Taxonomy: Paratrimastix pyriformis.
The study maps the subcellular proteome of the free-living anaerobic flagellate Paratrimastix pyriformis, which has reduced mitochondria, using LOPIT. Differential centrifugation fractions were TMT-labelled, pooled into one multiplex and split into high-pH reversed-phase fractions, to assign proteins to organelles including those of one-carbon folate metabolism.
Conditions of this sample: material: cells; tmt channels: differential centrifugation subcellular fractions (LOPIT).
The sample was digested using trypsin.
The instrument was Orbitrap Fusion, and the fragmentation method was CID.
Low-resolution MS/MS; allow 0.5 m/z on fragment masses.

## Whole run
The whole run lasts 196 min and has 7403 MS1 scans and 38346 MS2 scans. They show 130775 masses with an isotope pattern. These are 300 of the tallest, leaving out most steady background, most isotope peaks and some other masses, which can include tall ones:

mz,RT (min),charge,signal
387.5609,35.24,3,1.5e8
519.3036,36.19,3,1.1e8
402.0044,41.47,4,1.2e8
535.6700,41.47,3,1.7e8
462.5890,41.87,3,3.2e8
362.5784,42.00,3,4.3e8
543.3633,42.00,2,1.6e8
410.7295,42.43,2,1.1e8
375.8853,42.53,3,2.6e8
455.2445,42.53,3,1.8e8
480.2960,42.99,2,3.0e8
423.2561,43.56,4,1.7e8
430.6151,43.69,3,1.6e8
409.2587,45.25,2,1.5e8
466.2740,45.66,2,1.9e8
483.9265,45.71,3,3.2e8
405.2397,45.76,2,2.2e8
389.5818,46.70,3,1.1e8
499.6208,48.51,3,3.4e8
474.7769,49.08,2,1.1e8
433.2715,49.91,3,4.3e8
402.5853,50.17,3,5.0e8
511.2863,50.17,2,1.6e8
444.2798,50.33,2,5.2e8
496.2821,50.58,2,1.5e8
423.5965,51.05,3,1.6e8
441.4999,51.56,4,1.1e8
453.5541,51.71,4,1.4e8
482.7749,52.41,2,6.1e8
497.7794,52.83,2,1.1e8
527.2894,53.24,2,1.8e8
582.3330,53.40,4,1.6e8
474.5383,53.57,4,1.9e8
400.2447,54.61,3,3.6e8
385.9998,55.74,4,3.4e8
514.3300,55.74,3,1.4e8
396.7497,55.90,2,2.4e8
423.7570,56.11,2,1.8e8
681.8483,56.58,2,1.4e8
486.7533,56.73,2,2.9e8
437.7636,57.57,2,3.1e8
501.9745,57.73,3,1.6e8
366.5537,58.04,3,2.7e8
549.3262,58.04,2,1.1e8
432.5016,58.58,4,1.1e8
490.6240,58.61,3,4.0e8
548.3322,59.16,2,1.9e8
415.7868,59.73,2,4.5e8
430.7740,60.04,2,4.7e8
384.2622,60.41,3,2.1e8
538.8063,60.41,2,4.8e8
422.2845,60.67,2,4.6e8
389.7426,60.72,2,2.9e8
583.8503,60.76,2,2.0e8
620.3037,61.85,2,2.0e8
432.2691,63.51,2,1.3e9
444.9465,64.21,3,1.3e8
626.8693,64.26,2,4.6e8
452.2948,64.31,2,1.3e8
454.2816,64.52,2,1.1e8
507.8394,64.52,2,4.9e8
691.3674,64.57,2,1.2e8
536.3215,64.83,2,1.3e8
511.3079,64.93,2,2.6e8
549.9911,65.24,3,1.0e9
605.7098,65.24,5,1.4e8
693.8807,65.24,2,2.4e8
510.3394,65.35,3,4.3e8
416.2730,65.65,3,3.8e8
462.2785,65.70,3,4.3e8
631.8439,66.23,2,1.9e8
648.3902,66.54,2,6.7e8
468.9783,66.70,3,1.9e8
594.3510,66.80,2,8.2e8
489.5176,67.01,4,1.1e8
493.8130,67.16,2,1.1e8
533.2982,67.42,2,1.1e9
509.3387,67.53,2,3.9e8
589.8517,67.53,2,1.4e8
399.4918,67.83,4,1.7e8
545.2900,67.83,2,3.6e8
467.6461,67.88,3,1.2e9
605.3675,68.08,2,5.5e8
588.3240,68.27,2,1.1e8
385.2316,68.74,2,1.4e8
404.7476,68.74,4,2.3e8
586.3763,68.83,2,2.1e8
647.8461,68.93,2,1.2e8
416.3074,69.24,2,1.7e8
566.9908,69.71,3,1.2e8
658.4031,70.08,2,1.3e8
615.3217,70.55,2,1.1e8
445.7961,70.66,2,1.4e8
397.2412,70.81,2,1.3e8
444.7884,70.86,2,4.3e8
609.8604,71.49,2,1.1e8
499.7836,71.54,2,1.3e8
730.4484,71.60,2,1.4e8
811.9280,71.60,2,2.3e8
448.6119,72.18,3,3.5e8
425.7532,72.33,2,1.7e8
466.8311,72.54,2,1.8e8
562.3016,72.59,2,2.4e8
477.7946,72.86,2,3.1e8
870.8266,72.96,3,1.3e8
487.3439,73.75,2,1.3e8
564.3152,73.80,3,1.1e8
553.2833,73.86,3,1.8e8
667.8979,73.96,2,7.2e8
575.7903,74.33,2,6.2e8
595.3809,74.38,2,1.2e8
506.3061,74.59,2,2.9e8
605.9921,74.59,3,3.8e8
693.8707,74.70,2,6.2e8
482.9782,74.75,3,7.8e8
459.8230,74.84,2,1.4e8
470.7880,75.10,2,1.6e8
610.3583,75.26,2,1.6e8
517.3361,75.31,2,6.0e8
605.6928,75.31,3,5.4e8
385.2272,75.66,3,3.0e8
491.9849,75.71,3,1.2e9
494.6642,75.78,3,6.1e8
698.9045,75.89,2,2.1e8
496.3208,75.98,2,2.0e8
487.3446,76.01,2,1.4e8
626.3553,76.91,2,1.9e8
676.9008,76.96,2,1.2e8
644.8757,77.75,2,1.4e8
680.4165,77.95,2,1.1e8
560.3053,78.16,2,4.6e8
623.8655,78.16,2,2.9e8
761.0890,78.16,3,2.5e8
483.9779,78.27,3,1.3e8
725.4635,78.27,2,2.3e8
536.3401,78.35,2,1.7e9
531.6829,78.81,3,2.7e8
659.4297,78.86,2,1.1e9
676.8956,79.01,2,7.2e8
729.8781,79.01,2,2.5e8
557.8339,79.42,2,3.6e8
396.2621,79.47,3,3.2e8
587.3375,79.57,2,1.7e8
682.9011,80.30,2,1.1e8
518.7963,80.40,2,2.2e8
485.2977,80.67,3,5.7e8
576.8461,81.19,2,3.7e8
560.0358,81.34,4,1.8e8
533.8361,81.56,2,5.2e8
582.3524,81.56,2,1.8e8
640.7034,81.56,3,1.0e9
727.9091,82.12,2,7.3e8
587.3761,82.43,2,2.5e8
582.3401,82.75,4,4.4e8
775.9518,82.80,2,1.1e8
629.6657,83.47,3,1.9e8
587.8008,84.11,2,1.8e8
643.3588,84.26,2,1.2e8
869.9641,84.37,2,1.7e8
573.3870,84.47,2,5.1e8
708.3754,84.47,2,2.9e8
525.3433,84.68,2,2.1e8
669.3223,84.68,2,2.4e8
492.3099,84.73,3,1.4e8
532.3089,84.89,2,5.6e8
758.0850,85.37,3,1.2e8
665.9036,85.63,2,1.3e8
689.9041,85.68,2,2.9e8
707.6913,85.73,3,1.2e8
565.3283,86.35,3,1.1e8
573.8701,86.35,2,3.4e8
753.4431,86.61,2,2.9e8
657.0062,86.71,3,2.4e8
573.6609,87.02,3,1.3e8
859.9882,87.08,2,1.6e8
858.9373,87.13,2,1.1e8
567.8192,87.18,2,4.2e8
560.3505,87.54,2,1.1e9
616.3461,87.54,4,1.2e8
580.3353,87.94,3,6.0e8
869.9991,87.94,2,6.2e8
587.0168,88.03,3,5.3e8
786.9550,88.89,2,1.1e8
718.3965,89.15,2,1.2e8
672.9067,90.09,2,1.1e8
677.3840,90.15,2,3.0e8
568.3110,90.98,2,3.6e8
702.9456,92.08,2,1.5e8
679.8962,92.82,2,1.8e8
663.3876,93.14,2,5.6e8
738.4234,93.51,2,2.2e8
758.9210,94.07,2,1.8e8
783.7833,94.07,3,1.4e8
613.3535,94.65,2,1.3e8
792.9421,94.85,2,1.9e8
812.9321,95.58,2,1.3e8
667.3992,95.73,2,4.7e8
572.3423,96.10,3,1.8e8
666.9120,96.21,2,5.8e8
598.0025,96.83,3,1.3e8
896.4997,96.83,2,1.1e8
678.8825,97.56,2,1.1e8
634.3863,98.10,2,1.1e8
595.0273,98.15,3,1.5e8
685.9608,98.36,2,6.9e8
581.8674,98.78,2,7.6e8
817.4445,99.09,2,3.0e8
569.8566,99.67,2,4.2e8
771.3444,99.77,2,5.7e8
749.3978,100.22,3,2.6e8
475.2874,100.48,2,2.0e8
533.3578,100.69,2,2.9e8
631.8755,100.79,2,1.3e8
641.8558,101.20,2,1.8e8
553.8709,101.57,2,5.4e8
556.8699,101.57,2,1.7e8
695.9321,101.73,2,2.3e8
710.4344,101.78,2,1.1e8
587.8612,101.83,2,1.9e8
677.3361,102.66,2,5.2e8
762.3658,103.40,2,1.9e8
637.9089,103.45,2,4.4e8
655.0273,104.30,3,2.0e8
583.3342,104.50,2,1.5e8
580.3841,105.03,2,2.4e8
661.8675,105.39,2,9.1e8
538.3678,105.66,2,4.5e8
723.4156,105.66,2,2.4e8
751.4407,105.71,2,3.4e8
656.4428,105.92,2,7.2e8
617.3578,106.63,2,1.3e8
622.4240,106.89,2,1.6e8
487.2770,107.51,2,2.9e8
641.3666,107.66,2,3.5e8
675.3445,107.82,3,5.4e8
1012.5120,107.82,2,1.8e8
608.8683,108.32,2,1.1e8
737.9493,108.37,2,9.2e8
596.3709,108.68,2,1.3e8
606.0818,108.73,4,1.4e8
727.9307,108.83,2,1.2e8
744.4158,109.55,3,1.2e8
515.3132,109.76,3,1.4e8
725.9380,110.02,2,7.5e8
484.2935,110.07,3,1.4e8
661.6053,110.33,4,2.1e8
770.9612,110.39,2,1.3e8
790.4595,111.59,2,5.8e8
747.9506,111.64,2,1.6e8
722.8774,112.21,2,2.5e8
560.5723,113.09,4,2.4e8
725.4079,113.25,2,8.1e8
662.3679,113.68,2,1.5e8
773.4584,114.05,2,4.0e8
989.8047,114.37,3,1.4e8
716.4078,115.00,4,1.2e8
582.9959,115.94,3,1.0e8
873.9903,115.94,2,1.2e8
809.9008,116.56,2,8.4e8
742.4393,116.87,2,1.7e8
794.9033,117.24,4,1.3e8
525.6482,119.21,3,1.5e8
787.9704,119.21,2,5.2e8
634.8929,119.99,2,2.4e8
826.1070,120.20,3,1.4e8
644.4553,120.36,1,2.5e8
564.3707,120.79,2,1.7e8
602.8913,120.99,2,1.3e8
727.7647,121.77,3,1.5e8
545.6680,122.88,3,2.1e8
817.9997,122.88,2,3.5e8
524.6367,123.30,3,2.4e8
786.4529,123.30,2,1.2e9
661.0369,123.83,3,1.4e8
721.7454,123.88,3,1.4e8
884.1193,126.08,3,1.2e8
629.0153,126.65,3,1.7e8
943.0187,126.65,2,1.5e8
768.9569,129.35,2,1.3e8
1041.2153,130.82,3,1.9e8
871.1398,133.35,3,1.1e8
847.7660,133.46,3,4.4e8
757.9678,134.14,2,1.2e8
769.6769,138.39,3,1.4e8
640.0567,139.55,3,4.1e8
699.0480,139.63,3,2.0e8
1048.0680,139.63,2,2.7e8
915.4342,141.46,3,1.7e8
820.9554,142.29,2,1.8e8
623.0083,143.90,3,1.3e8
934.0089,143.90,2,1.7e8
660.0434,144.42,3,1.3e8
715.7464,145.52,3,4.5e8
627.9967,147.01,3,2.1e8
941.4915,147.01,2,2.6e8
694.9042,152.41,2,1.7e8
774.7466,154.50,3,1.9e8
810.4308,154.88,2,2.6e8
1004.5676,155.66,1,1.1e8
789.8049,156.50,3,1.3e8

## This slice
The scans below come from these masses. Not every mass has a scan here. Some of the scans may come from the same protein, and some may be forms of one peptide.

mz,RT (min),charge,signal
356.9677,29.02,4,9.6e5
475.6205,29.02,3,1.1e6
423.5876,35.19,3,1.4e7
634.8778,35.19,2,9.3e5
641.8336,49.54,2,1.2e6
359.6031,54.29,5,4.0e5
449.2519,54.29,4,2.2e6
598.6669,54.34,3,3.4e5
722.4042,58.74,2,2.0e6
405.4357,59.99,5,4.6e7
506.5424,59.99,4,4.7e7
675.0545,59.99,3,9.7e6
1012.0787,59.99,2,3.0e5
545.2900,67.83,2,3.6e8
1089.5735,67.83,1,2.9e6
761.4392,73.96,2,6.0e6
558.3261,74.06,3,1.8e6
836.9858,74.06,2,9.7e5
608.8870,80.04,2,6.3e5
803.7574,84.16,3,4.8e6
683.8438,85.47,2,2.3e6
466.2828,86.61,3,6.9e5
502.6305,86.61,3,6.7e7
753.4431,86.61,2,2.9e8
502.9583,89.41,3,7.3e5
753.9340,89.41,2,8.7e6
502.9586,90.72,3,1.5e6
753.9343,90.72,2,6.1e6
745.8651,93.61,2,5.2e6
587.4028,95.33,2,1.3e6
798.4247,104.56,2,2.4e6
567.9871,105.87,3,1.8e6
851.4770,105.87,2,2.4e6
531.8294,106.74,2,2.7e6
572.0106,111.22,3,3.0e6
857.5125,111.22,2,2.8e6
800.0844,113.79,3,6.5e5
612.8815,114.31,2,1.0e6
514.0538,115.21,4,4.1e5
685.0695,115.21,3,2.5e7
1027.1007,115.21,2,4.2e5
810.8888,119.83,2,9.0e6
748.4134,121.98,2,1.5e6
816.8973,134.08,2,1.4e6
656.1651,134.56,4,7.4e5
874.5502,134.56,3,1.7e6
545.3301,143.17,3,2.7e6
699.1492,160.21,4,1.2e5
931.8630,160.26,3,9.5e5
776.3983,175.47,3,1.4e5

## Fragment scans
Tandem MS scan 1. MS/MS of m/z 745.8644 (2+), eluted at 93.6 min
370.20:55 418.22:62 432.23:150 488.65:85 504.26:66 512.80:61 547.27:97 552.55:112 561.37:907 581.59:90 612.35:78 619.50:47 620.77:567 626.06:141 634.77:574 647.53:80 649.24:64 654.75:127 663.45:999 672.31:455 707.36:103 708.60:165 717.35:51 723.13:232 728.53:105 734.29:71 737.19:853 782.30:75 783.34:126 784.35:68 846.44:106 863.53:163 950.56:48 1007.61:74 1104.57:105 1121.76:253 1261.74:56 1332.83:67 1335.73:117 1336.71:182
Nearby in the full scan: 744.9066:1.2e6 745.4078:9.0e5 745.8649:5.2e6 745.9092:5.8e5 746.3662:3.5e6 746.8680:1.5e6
Proposed peptides:
  [TMT6plex]-RNFSESGNFGF [99%]
Fragment annotation:
y3 370.20
b3 647.53
b4 734.29
b5 863.53
b6 950.56
b7 1007.61
b8 1121.76
b8^2 561.37
b9^2 634.77
b10^2 663.45
b4-17 717.35
b5-17 846.44
b8-17 1104.57
a3 619.50
p-18^2 737.19

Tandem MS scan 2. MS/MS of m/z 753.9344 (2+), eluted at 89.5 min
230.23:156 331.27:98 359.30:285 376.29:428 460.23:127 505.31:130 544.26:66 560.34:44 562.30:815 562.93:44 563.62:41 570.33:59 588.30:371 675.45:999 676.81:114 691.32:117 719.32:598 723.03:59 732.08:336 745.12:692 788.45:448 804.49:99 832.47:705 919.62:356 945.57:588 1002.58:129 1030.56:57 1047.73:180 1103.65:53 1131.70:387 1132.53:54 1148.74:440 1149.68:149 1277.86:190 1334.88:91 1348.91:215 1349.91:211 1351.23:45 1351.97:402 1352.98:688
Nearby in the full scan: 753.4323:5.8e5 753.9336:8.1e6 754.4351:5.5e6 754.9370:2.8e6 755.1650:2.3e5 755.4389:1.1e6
Proposed peptides:
  [TMT6plex]-ETQMILGQ[Deamidated]K[TMT6plex] [99%]
Fragment annotation:
y1 376.29
y2 505.31
y3 562.30
y4 675.45
y5 788.45
y6 919.62
y7 1047.73
y8 1148.74
b1 359.30
b2 460.23
b3 588.30
b4 719.32
b5 832.47
b6 945.57
b7 1002.58
b8 1131.70
y3-18 544.26
y7-17 1030.56
b3-18 570.33
a1 331.27
a3 560.34
a4 691.32
a5 804.49
a8 1103.65
p-18^2 745.12
b8 M+1 1132.53
y8 M+1 1149.68

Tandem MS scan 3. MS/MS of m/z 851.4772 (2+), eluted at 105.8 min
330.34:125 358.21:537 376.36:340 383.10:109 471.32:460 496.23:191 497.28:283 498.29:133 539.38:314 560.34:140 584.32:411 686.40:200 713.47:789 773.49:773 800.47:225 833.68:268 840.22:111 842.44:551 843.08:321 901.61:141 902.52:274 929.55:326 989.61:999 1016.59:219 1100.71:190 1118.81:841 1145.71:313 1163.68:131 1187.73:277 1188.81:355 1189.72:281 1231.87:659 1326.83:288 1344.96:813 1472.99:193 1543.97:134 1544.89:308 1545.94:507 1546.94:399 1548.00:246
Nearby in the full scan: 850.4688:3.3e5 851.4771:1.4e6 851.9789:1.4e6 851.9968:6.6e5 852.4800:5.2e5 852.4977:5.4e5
Proposed peptides:
  [TMT6plex]-QLLESESFYK[TMT6plex] [99%]
Fragment annotation:
y1 376.36
y2 539.38
y3 686.40
y4 773.49
y5 902.52
y6 989.61
y8 1231.87
y9 1344.96
b1 358.21
b2 471.32
b3 584.32
b4 713.47
b5 800.47
b6 929.55
b7 1016.59
b8 1163.68
b8-18 1145.71
a1 330.34
a6 901.61
b9 or y9-18 1326.83
p-18^2 842.44

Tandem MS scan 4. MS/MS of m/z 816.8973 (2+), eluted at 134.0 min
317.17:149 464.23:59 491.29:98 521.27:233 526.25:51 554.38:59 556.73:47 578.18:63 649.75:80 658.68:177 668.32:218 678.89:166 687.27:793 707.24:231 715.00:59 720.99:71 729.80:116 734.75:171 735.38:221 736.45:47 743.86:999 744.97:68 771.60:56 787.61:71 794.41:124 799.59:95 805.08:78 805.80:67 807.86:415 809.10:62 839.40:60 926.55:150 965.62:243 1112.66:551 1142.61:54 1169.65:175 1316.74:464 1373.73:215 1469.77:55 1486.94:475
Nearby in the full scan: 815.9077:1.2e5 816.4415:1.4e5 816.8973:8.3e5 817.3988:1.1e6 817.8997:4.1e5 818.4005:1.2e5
Proposed peptides:
  [TMT6plex]-NFSESGNFGFGIQ [99%]
Fragment annotation:
y3 317.17
y4 464.23
y5 521.27
y6 668.32
y8 839.40
y9 926.55
y11 1142.61
b2 491.29
b3 578.18
b4 707.24
b5 794.41
b7 965.62
b8 1112.66
b9 1169.65
b10 1316.74
b11 1373.73
b12 1486.94
b12-17 1469.77
p-18^2 807.86

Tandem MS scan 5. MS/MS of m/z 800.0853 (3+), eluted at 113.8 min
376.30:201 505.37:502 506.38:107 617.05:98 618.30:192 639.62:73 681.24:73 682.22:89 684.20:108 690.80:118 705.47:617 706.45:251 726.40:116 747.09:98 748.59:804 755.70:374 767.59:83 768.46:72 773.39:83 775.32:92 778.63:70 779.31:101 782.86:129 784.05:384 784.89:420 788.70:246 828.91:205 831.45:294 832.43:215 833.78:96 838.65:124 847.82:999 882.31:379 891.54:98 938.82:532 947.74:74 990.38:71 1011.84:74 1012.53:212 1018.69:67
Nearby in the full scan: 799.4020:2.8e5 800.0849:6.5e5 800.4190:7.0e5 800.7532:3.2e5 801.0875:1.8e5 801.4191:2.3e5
Proposed peptides:
  [TMT6plex]-TDHTFPTGFM[Oxidation]DVVSIEK[TMT6plex] [99%]
Fragment annotation:
y1 376.30
y2 505.37
y3 618.30
y4 705.47
y7 1018.69
y12^2 784.89
b5 831.45
b10^2 690.80
b11^2 748.59
b13^2 847.82
b15^2 947.74
b16^2 1011.84
b13-18^2 838.65
y2 M+1 506.38
y4 M+1 706.45

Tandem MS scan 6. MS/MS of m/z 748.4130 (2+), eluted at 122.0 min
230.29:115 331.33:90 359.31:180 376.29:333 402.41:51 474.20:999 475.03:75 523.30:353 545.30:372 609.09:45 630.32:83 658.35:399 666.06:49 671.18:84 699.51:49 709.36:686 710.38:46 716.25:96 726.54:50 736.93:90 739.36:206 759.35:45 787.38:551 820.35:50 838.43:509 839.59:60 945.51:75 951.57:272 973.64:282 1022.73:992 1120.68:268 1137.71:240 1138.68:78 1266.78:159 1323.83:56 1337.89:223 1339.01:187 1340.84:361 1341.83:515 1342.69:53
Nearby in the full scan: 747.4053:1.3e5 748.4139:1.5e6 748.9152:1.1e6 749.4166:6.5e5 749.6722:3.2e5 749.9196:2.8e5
Proposed peptides:
  [TMT6plex]-EDAIEWFK[TMT6plex] [99%]
Fragment annotation:
y1 376.29
y2 523.30
y3 709.36
y4 838.43
y5 951.57
y6 1022.73
y7 1137.71
b1 359.31
b2 474.20
b3 545.30
b4 658.35
b5 787.38
b6 973.64
y4-18 820.35
a1 331.33
a4 630.32
a5 759.35
a6 945.51
b7 or y7-17 1120.68
p-18^2 739.36
b2 M+1 475.03
y3 M+1 710.38
y4 M+1 839.59
y7 M+1 1138.68

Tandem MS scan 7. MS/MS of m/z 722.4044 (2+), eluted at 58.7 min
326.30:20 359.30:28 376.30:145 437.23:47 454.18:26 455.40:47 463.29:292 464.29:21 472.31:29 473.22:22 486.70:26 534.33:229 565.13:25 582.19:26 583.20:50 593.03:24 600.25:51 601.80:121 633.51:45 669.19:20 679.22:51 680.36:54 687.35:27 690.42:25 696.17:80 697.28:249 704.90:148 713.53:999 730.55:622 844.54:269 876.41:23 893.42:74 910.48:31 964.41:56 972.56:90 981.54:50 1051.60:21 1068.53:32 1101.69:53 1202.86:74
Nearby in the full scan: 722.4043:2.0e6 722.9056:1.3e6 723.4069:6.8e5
Proposed peptides:
  QLTEQNPVASK[TMT6plex] [99%]
Fragment annotation:
y1 376.30
y2 463.29
y3 534.33
y4 633.51
y5 730.55
y6 844.54
y7 972.56
y8 1101.69
y9^2 601.80
b4 472.31
b5 600.25
b8 910.48
b9 981.54
b10 1068.53
y1-17 359.30
b3-17 326.30
b4-18 454.18
b5-17 583.20
b6-17 697.28
b8-17 893.42
b9-17 964.41
b10-17 1051.60
p-18^2 713.53
y2 M+1 464.29

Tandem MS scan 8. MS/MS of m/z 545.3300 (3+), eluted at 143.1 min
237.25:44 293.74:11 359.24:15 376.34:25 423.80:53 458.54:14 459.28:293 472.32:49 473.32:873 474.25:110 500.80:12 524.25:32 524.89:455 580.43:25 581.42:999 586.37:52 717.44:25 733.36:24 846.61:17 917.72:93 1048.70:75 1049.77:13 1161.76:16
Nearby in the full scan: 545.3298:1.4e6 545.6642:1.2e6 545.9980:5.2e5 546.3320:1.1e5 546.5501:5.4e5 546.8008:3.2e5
Proposed peptides:
  K[TMT6plex]DIAMIFNAILR [50%]
  K[TMT6plex]DIMAIFNAILR [5%]
  anything else [45%]
The peaks leave doubt about the order of one residue pair.
Fragment annotation for the first candidate:
y4 472.32
y6 733.36
y7 846.61
y7^2 423.80
y10 1161.76
y10^2 581.42
b2 473.32
y9^2 or b7^2 524.89
b2 M+1 474.25

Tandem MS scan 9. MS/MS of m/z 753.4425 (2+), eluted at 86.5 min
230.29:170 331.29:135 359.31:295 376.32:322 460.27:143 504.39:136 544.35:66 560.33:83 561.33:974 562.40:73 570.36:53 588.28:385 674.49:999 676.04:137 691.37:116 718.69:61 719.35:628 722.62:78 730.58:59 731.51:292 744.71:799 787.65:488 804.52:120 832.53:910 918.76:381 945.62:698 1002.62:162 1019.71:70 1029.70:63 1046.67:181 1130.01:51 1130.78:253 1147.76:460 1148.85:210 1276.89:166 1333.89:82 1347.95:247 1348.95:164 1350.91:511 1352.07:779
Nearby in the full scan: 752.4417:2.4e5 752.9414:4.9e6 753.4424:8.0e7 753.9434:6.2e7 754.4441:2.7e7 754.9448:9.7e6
Compared with scan 2, the neutral mass is about 0.98 Da lighter. The peaks in common include that scan's b1, b2, b3, b4, b5, b6, b7 and y1.
Proposed peptides:
  [TMT6plex]-ETQMILGQK[TMT6plex] [99%]
Fragment annotation:
y1 376.32
y2 504.39
y3 561.33
y4 674.49
y5 787.65
y6 918.76
y7 1046.67
y8 1147.76
b1 359.31
b2 460.27
b3 588.28
b4 719.35
b5 832.53
b6 945.62
b7 1002.62
y3-17 544.35
y7-17 1029.70
b3-18 570.36
a1 331.29
a3 560.33
a4 691.37
a5 804.52
b8 or y8-17 1130.78
p-18^2 744.71
y3 M+1 562.40
y8 M+1 1148.85

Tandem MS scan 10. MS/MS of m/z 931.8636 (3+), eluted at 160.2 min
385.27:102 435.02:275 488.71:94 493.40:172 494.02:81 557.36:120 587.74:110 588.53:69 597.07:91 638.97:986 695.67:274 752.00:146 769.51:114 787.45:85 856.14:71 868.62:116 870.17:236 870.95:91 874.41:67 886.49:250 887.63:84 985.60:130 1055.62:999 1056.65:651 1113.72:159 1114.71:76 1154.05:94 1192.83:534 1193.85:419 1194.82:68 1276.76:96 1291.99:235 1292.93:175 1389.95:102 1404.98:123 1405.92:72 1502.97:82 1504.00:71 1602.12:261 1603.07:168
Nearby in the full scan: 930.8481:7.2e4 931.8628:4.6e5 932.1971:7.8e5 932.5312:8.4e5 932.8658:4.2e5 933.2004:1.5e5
Proposed peptides:
  [TMT6plex]-EVGGQSVVQYLLVHPEVIETLVR [90%]
Fragment annotation:
y9 1055.62
y10 1192.83
y10^2 597.07
y11 1291.99
y12 1404.98
b6 787.45
b7 886.49
b8 985.60
b8^2 493.40
b9 1113.72
b10 1276.76
b10^2 638.97
b11 1389.95
b11^2 695.67
b12 1502.97
b12^2 752.00
b13 1602.12
b14^2 870.17
b19^2 1154.05
b6-18 769.51
b7-18 868.62
b7 M+1 887.63
y9 M+1 1056.65
b9 M+1 1114.71
y10 M+1 1193.85
y11 M+1 1292.93
y12 M+1 1405.92
b12 M+1 1504.00
b13 M+1 1603.07

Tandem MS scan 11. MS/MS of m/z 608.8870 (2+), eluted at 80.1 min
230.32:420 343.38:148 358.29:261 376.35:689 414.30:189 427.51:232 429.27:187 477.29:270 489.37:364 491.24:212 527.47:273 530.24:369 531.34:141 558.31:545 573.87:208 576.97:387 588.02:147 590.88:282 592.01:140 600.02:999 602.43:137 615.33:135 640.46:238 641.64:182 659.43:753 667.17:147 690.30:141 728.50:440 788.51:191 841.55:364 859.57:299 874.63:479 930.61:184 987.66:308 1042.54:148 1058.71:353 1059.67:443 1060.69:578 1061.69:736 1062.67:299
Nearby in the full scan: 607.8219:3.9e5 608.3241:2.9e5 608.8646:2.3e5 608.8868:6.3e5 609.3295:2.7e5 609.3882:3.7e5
Proposed peptides:
  [TMT6plex]-GAAEGLLK[TMT6plex] [99%]
Fragment annotation:
y1 376.35
y2 489.37
y3 602.43
y4 659.43
y5 788.51
y6 859.57
y7 930.61
b2 358.29
b3 429.27
b4 558.31
b5 615.33
b6 728.50
b7 841.55
p-18^2 600.02

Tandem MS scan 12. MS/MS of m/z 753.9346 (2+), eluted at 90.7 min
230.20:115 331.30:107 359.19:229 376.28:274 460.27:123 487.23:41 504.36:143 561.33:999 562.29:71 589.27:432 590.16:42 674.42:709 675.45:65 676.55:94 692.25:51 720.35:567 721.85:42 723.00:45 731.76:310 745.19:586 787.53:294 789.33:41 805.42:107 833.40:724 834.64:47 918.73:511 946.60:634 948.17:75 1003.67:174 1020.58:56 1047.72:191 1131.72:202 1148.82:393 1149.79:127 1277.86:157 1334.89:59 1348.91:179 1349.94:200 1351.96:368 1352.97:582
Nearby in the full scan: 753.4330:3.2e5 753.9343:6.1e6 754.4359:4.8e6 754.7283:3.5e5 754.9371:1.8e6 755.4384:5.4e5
The same precursor as scan 2. A modification may sit on another residue here, which would move the fragments between the two sites. The peaks in common include scan 2's b1, b2, y1, y7 and y8.
Proposed peptides:
  [TMT6plex]-ETQ[Deamidated]MILGQK[TMT6plex] [99%]
Fragment annotation:
y1 376.28
y2 504.36
y4 674.42
y5 787.53
y6 918.73
y7 1047.72
y8 1148.82
b1 359.19
b2 460.27
b3 589.27
b4 720.35
b5 833.40
b6 946.60
b7 1003.67
y2-17 487.23
a1 331.30
a5 805.42
y3 or a3 561.33
b8 or y8-17 1131.72
p-18^2 745.19
b3 M+1 590.16
y4 M+1 675.45
y8 M+1 1149.79

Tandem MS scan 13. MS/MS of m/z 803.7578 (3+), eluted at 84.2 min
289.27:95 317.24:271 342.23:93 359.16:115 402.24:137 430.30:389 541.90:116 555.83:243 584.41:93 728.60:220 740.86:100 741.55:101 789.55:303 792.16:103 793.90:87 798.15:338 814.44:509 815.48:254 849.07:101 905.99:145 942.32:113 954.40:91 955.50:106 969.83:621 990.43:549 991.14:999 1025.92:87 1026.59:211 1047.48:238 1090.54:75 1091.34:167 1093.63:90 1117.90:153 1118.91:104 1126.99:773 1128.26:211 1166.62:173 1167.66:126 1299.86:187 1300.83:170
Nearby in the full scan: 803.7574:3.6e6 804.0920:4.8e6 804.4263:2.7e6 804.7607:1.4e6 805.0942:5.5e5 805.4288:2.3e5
Proposed peptides:
  [TMT6plex]-SLPGPSGERPSGEDTIQIPSR [99%]
Fragment annotation:
y3 359.16
y7 814.44
y13^2 728.60
y18^2 942.32
y19^2 990.43
y20^2 1047.48
b1 317.24
b2 430.30
b4 584.41
b8 954.40
b9^2 555.83
b13^2 740.86
b15^2 849.07
b17^2 969.83
b18^2 1025.92
b20^2 1117.90
y3-17 342.23
b9-17 1093.63
b14-18^2 789.55
a1 289.27
a2 402.24
y7 M+1 815.48

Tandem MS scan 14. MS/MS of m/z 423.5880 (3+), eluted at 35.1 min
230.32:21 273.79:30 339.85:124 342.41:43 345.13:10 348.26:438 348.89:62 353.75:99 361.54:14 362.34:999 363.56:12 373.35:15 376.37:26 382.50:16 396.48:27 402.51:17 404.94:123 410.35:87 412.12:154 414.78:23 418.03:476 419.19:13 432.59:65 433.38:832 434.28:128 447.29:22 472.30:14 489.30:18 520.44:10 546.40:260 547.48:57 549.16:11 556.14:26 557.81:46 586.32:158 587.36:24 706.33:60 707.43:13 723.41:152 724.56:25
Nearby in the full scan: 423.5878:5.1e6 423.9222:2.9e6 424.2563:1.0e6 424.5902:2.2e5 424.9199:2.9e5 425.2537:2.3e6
Proposed peptides:
  [TMT6plex]-QNNHIGK[TMT6plex] [95%]
Fragment annotation:
y1 376.37
y2 433.38
y3 546.40
y3^2 273.79
y4^2 342.41
b3 586.32
b4 723.41
b4^2 362.34
b4-17 706.33
y2 M+1 434.28
y3 M+1 547.48
b3 M+1 587.36
b4-17 M+1 707.43
b4 M+1 724.56

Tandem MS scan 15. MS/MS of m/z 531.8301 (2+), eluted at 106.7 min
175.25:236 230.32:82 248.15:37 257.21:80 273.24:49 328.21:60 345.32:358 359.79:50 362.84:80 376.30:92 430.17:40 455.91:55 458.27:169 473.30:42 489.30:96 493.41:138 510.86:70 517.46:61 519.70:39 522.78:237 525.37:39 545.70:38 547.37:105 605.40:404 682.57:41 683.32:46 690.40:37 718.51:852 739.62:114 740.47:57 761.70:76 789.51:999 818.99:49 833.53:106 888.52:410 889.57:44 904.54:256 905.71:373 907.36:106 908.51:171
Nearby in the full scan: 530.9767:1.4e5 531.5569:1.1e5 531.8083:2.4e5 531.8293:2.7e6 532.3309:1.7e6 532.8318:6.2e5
Proposed peptides:
  [TMT6plex]-DLFLAVR [99%]
Fragment annotation:
y1 175.25
y6 718.51
y6^2 359.79
b5 789.51
b6 888.52
y2-17 257.21
y3-17 328.21
a2 430.17
a4 690.40
y3 or b1 345.32
b2 or y4 458.27
y5 or b3 605.40
p-18^2 522.78
b6 M+1 889.57

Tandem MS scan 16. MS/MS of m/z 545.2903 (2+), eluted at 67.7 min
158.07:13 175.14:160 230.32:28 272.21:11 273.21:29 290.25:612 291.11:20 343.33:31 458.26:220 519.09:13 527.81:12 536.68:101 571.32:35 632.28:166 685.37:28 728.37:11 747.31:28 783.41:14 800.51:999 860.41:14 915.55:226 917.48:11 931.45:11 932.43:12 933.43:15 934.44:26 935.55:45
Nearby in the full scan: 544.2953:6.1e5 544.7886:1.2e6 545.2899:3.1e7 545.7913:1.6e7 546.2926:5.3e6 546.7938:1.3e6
Proposed peptides:
  [TMT6plex]-LDINDDR [99%]
Fragment annotation:
y1 175.14
y2 290.25
y5 632.28
y6 747.31
b1 343.33
b2 458.26
b3 571.32
b4 685.37
b5 800.51
b6 915.55
y2-17 273.21
b5-17 783.41

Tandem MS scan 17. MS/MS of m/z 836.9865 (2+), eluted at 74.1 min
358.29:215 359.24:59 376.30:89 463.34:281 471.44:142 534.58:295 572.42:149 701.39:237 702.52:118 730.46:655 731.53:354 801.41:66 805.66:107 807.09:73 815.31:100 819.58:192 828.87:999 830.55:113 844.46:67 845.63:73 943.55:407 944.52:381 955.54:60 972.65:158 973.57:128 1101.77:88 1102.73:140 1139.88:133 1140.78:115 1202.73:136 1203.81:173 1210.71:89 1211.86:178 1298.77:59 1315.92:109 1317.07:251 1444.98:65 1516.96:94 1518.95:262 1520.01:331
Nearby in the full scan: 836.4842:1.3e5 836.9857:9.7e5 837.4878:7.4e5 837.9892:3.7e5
Compared with scan 7, the neutral mass is about 229.16 Da heavier. Recurring here: that scan's y1, y2, y3, y5, y6, y7 and y8. Shifted by that mass: scan 7's b4 to 701.39, b9 to 1210.71.
Proposed peptides:
  [TMT6plex]-QLTEQNPVASK[TMT6plex] [99%]
Fragment annotation:
y1 376.30
y2 463.34
y3 534.58
y5 730.46
y6 844.46
y7 972.65
y8 1101.77
y9 1202.73
y10 1315.92
b1 358.29
b2 471.44
b3 572.42
b4 701.39
b6 943.55
b9 1210.71
y7-17 955.54
y10-17 1298.77
a5 801.41
p-17^2 828.87
b4 M+1 702.52
y5 M+1 731.53

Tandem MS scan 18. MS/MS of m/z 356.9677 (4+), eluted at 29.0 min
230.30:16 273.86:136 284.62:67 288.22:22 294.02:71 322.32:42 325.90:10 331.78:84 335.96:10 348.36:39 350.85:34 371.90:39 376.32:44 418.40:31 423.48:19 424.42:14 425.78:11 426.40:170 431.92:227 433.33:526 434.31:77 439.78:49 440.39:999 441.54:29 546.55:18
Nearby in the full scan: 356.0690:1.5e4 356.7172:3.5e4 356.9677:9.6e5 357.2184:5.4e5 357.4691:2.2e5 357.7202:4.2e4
Compared with scan 14, this peptide measures about 156.10 Da heavier. The peaks in common include that scan's y1, y2 and y3^2. Moved by the same mass, divided by the ion's charge: that scan's b4^2 to 440.39 (b5^2 here).
Proposed peptides:
  [TMT6plex]-RQNNHIGK[TMT6plex] [90%]
Fragment annotation:
y1 376.32
y2 433.33
y3^2 273.86
b4^2 371.90
b5^2 440.39
b6^3 331.78
y2 M+1 434.31

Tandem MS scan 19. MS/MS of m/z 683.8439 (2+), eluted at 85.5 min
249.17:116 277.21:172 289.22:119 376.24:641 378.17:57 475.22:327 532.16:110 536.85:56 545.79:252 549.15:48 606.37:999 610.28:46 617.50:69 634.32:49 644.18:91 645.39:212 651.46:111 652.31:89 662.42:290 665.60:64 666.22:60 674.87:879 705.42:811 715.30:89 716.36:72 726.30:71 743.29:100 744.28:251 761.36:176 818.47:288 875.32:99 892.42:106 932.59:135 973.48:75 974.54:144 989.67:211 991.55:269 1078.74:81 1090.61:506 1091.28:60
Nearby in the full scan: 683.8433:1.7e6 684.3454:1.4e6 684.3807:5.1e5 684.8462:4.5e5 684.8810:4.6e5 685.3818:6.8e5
Proposed peptides:
  FETGNLVMVSGGR [99%]
Fragment annotation:
y3 289.22
y4 376.24
y5 475.22
y6 606.37
y7 705.42
y8 818.47
y9 932.59
y10 989.67
y11 1090.61
y11^2 545.79
y12^2 610.28
b2 277.21
b3 378.17
b5 549.15
b6 662.42
b7 761.36
b8 892.42
b9 991.55
y11-18^2 536.85
b5-17 532.16
b6-17 645.39
b9-18 973.48
b9-17 974.54
a2 249.17
a6 634.32
p-18^2 674.87

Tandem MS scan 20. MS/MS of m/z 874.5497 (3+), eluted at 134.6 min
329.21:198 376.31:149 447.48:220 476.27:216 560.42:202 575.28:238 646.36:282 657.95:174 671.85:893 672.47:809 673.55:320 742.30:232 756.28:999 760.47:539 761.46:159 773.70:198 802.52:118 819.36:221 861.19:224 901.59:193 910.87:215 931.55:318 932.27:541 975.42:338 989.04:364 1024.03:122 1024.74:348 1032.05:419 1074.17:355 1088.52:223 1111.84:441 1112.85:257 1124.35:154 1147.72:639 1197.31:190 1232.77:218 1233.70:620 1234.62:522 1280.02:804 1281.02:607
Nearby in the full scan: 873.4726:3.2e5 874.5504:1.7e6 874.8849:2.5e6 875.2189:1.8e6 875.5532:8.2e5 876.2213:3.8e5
Proposed peptides:
  [TMT6plex]-VFVANPQK[TMT6plex]PAPIVEILAK[TMT6plex] [99%]
Fragment annotation:
y1 376.31
y2 447.48
y3 560.42
y5 802.52
y6 901.59
y8 1111.84
y10 1280.02
y11^2 819.36
y13^2 931.55
y14^2 989.04
y15^2 1024.03
y16^2 1074.17
b1 329.21
b2 476.27
b3 575.28
b4 646.36
b5 760.47
b8^2 671.85
b10^2 756.28
b12^2 861.19
b13^2 910.87
b14^2 975.42
b15^2 1032.05
b16^2 1088.52
b5 M+1 761.46
y8 M+1 1112.85
y10 M+1 1281.02

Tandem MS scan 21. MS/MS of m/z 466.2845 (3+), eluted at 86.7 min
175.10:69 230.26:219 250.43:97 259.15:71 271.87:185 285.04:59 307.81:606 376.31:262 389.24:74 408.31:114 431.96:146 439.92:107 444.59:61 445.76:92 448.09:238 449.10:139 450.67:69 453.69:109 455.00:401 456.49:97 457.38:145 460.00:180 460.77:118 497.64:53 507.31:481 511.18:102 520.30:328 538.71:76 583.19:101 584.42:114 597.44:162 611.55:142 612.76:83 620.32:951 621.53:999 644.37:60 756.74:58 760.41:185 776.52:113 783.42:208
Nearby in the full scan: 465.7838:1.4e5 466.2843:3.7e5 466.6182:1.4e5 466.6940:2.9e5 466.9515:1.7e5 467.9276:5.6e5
Proposed peptides:
  [TMT6plex]-LRDYLMK[TMT6plex] [99%]
Fragment annotation:
y1 376.31
y2 507.31
y3 620.32
y4 783.42
b2^2 250.43
b3^2 307.81
b4^2 389.24
b5^2 445.76
b6^2 511.18

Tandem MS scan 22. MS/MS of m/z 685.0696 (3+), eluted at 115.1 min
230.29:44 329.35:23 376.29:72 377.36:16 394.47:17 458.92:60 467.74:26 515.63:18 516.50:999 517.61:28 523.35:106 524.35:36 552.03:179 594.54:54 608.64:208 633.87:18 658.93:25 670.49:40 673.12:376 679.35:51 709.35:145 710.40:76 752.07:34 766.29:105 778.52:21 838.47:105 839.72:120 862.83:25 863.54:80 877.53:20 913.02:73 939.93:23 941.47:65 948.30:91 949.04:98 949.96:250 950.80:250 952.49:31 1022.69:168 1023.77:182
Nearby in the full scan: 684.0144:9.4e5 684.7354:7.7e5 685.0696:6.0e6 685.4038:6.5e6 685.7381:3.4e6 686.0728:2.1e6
Compared with scan 6, this peptide measures about 557.38 Da heavier. Recurring here: that scan's y1, y2, y3, y4 and y6.
Proposed peptides:
  [TMT6plex]-VTK[TMT6plex]EDAIEWFK[TMT6plex] [99%]
Fragment annotation:
y1 376.29
y2 523.35
y3 709.35
y4 838.47
y6 1022.69
b1 329.35
b4^2 458.92
b5^2 516.50
b6^2 552.03
b7^2 608.64
b8^2 673.12
b9^2 766.29
b10^2 839.72
y1 M+1 377.36
y2 M+1 524.35
y3 M+1 710.40

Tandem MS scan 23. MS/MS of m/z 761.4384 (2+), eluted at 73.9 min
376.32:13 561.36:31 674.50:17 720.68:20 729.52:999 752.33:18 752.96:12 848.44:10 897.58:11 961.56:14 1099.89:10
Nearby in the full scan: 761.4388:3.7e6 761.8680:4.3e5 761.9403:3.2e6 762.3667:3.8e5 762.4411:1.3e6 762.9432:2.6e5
Against scan 9, the neutral mass is about 15.99 Da heavier. The peaks in common include scan 9's y1 and y3. Moved by the same mass: scan 9's b5 to 848.44, b6 to 961.56.
Proposed peptides:
  [TMT6plex]-ETQM[Oxidation]ILGQK[TMT6plex] [90%]
Fragment annotation:
y1 376.32
y3 561.36
b5 848.44
b6 961.56

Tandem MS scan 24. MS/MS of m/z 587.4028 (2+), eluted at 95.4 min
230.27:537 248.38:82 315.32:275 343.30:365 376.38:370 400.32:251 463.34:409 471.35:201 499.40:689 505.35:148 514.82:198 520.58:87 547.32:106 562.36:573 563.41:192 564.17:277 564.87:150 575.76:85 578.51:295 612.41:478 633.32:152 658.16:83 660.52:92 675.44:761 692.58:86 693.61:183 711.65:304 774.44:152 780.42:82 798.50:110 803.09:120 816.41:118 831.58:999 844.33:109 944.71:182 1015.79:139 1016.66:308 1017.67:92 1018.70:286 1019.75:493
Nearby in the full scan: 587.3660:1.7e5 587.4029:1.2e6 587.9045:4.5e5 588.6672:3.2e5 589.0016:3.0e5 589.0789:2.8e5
Proposed peptides:
  [TMT6plex]-IGVIVSK[TMT6plex] [99%]
Fragment annotation:
y1 376.38
y2 463.34
y3 562.36
y4 675.44
y5 774.44
y6 831.58
b1 343.30
b2 400.32
b3 499.40
b4 612.41
b5 711.65
b6 798.50
b5-18 693.61
a1 315.32
a3 471.35
p-18^2 578.51
y3 M+1 563.41

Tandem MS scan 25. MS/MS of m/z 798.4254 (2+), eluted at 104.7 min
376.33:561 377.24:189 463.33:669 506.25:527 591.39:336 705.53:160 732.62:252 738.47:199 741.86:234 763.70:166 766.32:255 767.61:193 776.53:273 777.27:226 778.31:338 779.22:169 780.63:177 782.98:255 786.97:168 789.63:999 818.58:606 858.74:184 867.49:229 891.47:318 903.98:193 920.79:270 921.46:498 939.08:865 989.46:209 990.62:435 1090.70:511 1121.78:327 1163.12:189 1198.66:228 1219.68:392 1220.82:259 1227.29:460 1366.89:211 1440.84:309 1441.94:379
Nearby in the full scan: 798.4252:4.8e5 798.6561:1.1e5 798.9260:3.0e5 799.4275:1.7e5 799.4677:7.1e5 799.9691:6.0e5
Compared with scan 19, this peptide measures about 229.16 Da heavier. Recurring here: that scan's y4, y7, y8, y10 and y11. Moved by the same mass: scan 19's b2 to 506.25, b5 to 778.31, b6 to 891.47, b7 to 990.62, b8 to 1121.78.
Proposed peptides:
  [TMT6plex]-FETGNLVMVSGGR [99%]
Fragment annotation:
y4 376.33
y7 705.53
y8 818.58
y10 989.46
y11 1090.70
y12 1219.68
b2 506.25
b5 778.31
b6 891.47
b7 990.62
b8 1121.78
p-18^2 789.63
b5 M+1 779.22

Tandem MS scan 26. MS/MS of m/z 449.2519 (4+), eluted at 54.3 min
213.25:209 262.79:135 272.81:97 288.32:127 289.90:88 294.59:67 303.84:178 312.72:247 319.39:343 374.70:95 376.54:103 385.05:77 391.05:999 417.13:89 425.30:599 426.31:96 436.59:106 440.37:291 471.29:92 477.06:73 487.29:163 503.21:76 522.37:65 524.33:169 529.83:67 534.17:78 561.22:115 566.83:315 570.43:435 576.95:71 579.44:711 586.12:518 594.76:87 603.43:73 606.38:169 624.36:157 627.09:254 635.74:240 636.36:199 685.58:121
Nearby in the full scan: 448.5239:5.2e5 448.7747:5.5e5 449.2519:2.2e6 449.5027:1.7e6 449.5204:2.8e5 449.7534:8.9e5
Proposed peptides:
  EK[TMT6plex]HPGTYDIVHIR [99%]
Fragment annotation:
y2 288.32
y3 425.30
y3^2 213.25
y4 524.33
y4^2 262.79
y5^2 319.39
y10^2 586.12
y10^3 391.05
b2 487.29
b3 624.36
b3^2 312.72
b6^2 440.37
b8^2 579.44
b9^2 635.74
b10^2 685.58
y10-18^2 576.95
b3-18 606.38
b8-18^2 570.43
y3 M+1 426.31

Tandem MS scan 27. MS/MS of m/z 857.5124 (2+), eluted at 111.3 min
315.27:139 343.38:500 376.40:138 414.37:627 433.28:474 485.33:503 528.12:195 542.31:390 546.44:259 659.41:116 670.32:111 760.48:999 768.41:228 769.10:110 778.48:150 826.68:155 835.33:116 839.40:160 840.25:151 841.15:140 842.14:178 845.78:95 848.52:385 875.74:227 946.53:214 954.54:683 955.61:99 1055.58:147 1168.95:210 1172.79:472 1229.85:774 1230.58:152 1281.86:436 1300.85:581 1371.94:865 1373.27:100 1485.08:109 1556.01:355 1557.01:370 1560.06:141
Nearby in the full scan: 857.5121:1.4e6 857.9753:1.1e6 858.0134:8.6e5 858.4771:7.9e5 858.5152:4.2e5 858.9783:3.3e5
Proposed peptides:
  [TMT6plex]-IAAGPEADTLLGK[TMT6plex] [99%]
Fragment annotation:
y1 376.40
y2 433.28
y3 546.44
y4 659.41
y5 760.48
y6 875.74
y7 946.53
y9 1172.79
y10 1229.85
y11 1300.85
y12 1371.94
b1 343.38
b2 414.37
b3 485.33
b4 542.31
b6 768.41
b7 839.40
b8 954.54
b9 1055.58
b10 1168.95
b11 1281.86
a1 315.27
p-18^2 848.52
b8 M+1 955.61

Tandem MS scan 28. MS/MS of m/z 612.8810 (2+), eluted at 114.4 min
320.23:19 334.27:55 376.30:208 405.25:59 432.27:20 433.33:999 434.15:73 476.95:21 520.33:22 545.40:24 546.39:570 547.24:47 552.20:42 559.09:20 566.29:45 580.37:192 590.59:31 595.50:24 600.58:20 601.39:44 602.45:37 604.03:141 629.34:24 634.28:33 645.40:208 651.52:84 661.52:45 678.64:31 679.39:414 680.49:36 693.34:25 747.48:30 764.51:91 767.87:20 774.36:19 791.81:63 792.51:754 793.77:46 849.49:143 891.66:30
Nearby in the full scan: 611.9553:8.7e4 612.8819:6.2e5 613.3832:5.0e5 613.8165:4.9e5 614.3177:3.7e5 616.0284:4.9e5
Proposed peptides:
  LGYVFVIGK[TMT6plex] [99%]
Fragment annotation:
y1 376.30
y2 433.33
y3 546.39
y4 645.40
y5 792.51
y6 891.66
b3 334.27
b5 580.37
b6 679.39
b8 849.49
a4 405.25
a7 764.51
p-18^2 604.03
y2 M+1 434.15
y3 M+1 547.24
b6 M+1 680.49

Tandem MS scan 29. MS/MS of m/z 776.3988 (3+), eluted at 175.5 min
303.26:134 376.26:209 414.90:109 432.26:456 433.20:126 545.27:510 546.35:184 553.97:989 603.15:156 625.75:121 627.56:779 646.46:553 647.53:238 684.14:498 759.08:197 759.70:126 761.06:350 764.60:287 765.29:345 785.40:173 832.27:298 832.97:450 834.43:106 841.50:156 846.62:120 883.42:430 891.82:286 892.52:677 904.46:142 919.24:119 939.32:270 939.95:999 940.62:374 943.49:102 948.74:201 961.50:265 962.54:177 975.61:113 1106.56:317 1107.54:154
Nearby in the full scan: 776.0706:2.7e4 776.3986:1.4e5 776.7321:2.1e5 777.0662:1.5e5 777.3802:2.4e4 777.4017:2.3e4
Proposed peptides:
  [TMT6plex]-FDPSIDMAFLDSLTIEQR [99%]
Fragment annotation:
y2 303.26
y3 432.26
y4 545.27
y5 646.46
y7 846.62
y8 961.50
b6 904.46
b8 1106.56
b8^2 553.97
b9^2 627.56
b10^2 684.14
b13^2 841.50
b14^2 891.82
b15^2 948.74
y8-18 943.49
y3 M+1 433.20
y4 M+1 546.35
y5 M+1 647.53
y8 M+1 962.54
b8 M+1 1107.54

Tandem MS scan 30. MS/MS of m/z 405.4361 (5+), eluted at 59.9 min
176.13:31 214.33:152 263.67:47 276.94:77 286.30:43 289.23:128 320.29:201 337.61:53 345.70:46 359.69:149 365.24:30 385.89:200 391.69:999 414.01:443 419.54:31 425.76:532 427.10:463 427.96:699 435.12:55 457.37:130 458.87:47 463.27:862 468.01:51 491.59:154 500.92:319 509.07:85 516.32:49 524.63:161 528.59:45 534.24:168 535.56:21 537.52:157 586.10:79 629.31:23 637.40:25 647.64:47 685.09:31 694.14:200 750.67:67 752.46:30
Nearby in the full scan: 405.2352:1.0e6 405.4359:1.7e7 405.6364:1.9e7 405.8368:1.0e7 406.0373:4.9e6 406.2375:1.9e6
Relative to scan 26, the neutral mass is about 229.17 Da heavier. Shared peaks include that scan's y10^2. Moved by the same mass, divided by the ion's charge: that scan's b3^2 to 427.10, b8^2 to 694.14, b9^2 to 750.67.
Proposed peptides:
  [TMT6plex]-EK[TMT6plex]HPGTYDIVHIR [90%]
Fragment annotation:
y5 637.40
y6 752.46
y8^2 509.07
y9^2 537.52
y10^2 586.10
b3^2 427.10
b8^2 694.14
b8^3 463.27
b9^2 750.67
b9^3 500.92

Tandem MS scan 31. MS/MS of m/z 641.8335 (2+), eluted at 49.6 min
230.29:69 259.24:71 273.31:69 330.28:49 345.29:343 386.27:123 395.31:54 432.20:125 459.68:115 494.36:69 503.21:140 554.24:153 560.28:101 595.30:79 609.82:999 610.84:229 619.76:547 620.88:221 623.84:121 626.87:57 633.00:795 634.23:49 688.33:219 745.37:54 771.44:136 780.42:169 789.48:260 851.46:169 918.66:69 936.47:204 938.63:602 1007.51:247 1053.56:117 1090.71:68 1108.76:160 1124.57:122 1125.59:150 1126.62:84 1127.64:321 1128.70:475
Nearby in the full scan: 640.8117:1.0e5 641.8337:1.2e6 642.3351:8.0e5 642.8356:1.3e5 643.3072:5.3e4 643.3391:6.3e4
Proposed peptides:
  [TMT6plex]-DSAGQTFATR [99%]
Fragment annotation:
y4 494.36
y5 595.30
y7 780.42
y8 851.46
y9 938.63
b1 345.29
b2 432.20
b3 503.21
b4 560.28
b5 688.33
b6 789.48
b7 936.47
b8 1007.51
b9 1108.76
y2-17 259.24
y3-17 330.28
b6-18 771.44
b7-18 918.66
b9-18 1090.71
p-18^2 633.00

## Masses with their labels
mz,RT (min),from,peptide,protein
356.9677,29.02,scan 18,[TMT6plex]-RQNNHIGK[TMT6plex],60S ribosomal protein L11 (A0ABQ8UFL0)
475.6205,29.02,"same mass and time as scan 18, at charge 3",[TMT6plex]-RQNNHIGK[TMT6plex],60S ribosomal protein L11 (A0ABQ8UFL0)
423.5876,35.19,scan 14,[TMT6plex]-QNNHIGK[TMT6plex],60S ribosomal protein L11 (A0ABQ8UFL0)
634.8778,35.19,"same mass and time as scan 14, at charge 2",[TMT6plex]-QNNHIGK[TMT6plex],60S ribosomal protein L11 (A0ABQ8UFL0)
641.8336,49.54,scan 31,[TMT6plex]-DSAGQTFATR,40S ribosomal protein S4 (A0ABQ8UVP0)
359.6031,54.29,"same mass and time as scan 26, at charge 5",EK[TMT6plex]HPGTYDIVHIR,40S ribosomal protein S4 (A0ABQ8UVP0)
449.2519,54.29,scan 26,EK[TMT6plex]HPGTYDIVHIR,40S ribosomal protein S4 (A0ABQ8UVP0)
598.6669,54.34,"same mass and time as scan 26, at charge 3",EK[TMT6plex]HPGTYDIVHIR,40S ribosomal protein S4 (A0ABQ8UVP0)
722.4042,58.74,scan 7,QLTEQNPVASK[TMT6plex],60S ribosomal protein L11 (A0ABQ8UFL0)
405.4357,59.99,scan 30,[TMT6plex]-EK[TMT6plex]HPGTYDIVHIR,40S ribosomal protein S4 (A0ABQ8UVP0)
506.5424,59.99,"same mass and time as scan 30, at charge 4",[TMT6plex]-EK[TMT6plex]HPGTYDIVHIR,40S ribosomal protein S4 (A0ABQ8UVP0)
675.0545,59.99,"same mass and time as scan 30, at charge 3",[TMT6plex]-EK[TMT6plex]HPGTYDIVHIR,40S ribosomal protein S4 (A0ABQ8UVP0)
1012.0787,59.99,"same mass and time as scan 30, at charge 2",[TMT6plex]-EK[TMT6plex]HPGTYDIVHIR,40S ribosomal protein S4 (A0ABQ8UVP0)
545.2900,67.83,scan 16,[TMT6plex]-LDINDDR,40S ribosomal protein S4 (A0ABQ8UVP0)
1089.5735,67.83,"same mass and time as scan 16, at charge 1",[TMT6plex]-LDINDDR,40S ribosomal protein S4 (A0ABQ8UVP0)
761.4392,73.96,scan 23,[TMT6plex]-ETQM[Oxidation]ILGQK[TMT6plex],40S ribosomal protein S4 (A0ABQ8UVP0)
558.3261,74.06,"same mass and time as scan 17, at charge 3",[TMT6plex]-QLTEQNPVASK[TMT6plex],60S ribosomal protein L11 (A0ABQ8UFL0)
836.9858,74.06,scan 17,[TMT6plex]-QLTEQNPVASK[TMT6plex],60S ribosomal protein L11 (A0ABQ8UFL0)
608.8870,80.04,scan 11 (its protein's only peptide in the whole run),[TMT6plex]-GAAEGLLK[TMT6plex],Heterogeneous nuclear ribonucleoprotein Q (A0ABQ8UK91) (rests on one peptide)
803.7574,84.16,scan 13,[TMT6plex]-SLPGPSGERPSGEDTIQIPSR,Smpdl3a protein (A0ABQ8U7H0)
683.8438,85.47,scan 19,FETGNLVMVSGGR,40S ribosomal protein S4 (A0ABQ8UVP0)
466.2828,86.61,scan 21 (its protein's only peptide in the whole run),[TMT6plex]-LRDYLMK[TMT6plex],START domain (A0ABQ8UHF5) (rests on one peptide)
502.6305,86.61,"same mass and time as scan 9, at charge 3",[TMT6plex]-ETQMILGQK[TMT6plex],40S ribosomal protein S4 (A0ABQ8UVP0)
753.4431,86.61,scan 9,[TMT6plex]-ETQMILGQK[TMT6plex],40S ribosomal protein S4 (A0ABQ8UVP0)
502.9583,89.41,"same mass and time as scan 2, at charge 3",[TMT6plex]-ETQMILGQ[Deamidated]K[TMT6plex],40S ribosomal protein S4 (A0ABQ8UVP0)
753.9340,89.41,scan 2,[TMT6plex]-ETQMILGQ[Deamidated]K[TMT6plex],40S ribosomal protein S4 (A0ABQ8UVP0)
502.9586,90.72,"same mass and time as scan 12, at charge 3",[TMT6plex]-ETQ[Deamidated]MILGQK[TMT6plex],40S ribosomal protein S4 (A0ABQ8UVP0)
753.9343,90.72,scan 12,[TMT6plex]-ETQ[Deamidated]MILGQK[TMT6plex],40S ribosomal protein S4 (A0ABQ8UVP0)
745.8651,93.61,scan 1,[TMT6plex]-RNFSESGNFGF,60S ribosomal protein L11 (A0ABQ8UFL0)
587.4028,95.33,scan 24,[TMT6plex]-IGVIVSK[TMT6plex],40S ribosomal protein S4 (A0ABQ8UVP0)
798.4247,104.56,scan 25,[TMT6plex]-FETGNLVMVSGGR,40S ribosomal protein S4 (A0ABQ8UVP0)
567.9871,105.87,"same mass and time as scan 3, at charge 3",[TMT6plex]-QLLESESFYK[TMT6plex],Calcium-binding protein 39 (A0ABQ8UNK6)
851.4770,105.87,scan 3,[TMT6plex]-QLLESESFYK[TMT6plex],Calcium-binding protein 39 (A0ABQ8UNK6)
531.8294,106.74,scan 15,[TMT6plex]-DLFLAVR,Smpdl3a protein (A0ABQ8U7H0)
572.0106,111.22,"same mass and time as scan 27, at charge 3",[TMT6plex]-IAAGPEADTLLGK[TMT6plex],Smpdl3a protein (A0ABQ8U7H0)
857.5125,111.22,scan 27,[TMT6plex]-IAAGPEADTLLGK[TMT6plex],Smpdl3a protein (A0ABQ8U7H0)
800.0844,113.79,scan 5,[TMT6plex]-TDHTFPTGFM[Oxidation]DVVSIEK[TMT6plex],40S ribosomal protein S4 (A0ABQ8UVP0)
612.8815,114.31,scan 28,LGYVFVIGK[TMT6plex],40S ribosomal protein S4 (A0ABQ8UVP0)
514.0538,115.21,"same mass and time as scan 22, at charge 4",[TMT6plex]-VTK[TMT6plex]EDAIEWFK[TMT6plex],60S ribosomal protein L11 (A0ABQ8UFL0)
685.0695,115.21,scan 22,[TMT6plex]-VTK[TMT6plex]EDAIEWFK[TMT6plex],60S ribosomal protein L11 (A0ABQ8UFL0)
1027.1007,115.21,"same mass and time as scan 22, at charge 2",[TMT6plex]-VTK[TMT6plex]EDAIEWFK[TMT6plex],60S ribosomal protein L11 (A0ABQ8UFL0)
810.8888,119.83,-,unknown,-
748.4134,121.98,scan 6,[TMT6plex]-EDAIEWFK[TMT6plex],60S ribosomal protein L11 (A0ABQ8UFL0)
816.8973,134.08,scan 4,[TMT6plex]-NFSESGNFGFGIQ,60S ribosomal protein L11 (A0ABQ8UFL0)
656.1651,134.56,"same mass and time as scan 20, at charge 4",[TMT6plex]-VFVANPQK[TMT6plex]PAPIVEILAK[TMT6plex],Calcium-binding protein 39 (A0ABQ8UNK6)
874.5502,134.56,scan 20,[TMT6plex]-VFVANPQK[TMT6plex]PAPIVEILAK[TMT6plex],Calcium-binding protein 39 (A0ABQ8UNK6)
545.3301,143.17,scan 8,K[TMT6plex]DIAMIFNAILR (only a guess),"Calcium-binding protein 39 (A0ABQ8UNK6), if the peptide is right"
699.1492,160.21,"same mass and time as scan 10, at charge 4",[TMT6plex]-EVGGQSVVQYLLVHPEVIETLVR,Calcium-binding protein 39 (A0ABQ8UNK6)
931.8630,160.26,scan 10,[TMT6plex]-EVGGQSVVQYLLVHPEVIETLVR,Calcium-binding protein 39 (A0ABQ8UNK6)
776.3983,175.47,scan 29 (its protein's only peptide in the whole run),[TMT6plex]-FDPSIDMAFLDSLTIEQR,5'-nucleotidase (A0ABQ8UFC8) (rests on one peptide)

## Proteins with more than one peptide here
- Scans 1, 4, 6, 7, 14, 17, 18 and 22: 7 peptides of 60S ribosomal protein L11 (PAPYR_9402, A0ABQ8UFL0). These scans cover residues 82-92, 137-150, 186-193 and 197-207 of its 489 residues.
- Scans 2, 5, 9, 12, 16, 19, 23, 24, 25, 26, 28, 30 and 31: 8 peptides of 40S ribosomal protein S4 (PAPYR_1724, A0ABQ8UVP0). These scans cover residues 60-68, 78-94, 175-187, 192-230 and 246-252 of its 273 residues.
- Scans 3, 10 and 20: 3 peptides of Calcium-binding protein 39 (PAPYR_3009, A0ABQ8UNK6). These scans cover residues 109-131, 158-167 and 279-296 of its 331 residues. Scan 8 may belong here too.
- Scans 13, 15 and 27: 3 peptides of Smpdl3a protein (PAPYR_9755, A0ABQ8U7H0). These scans cover residues 399-405 and 494-527 of its 537 residues.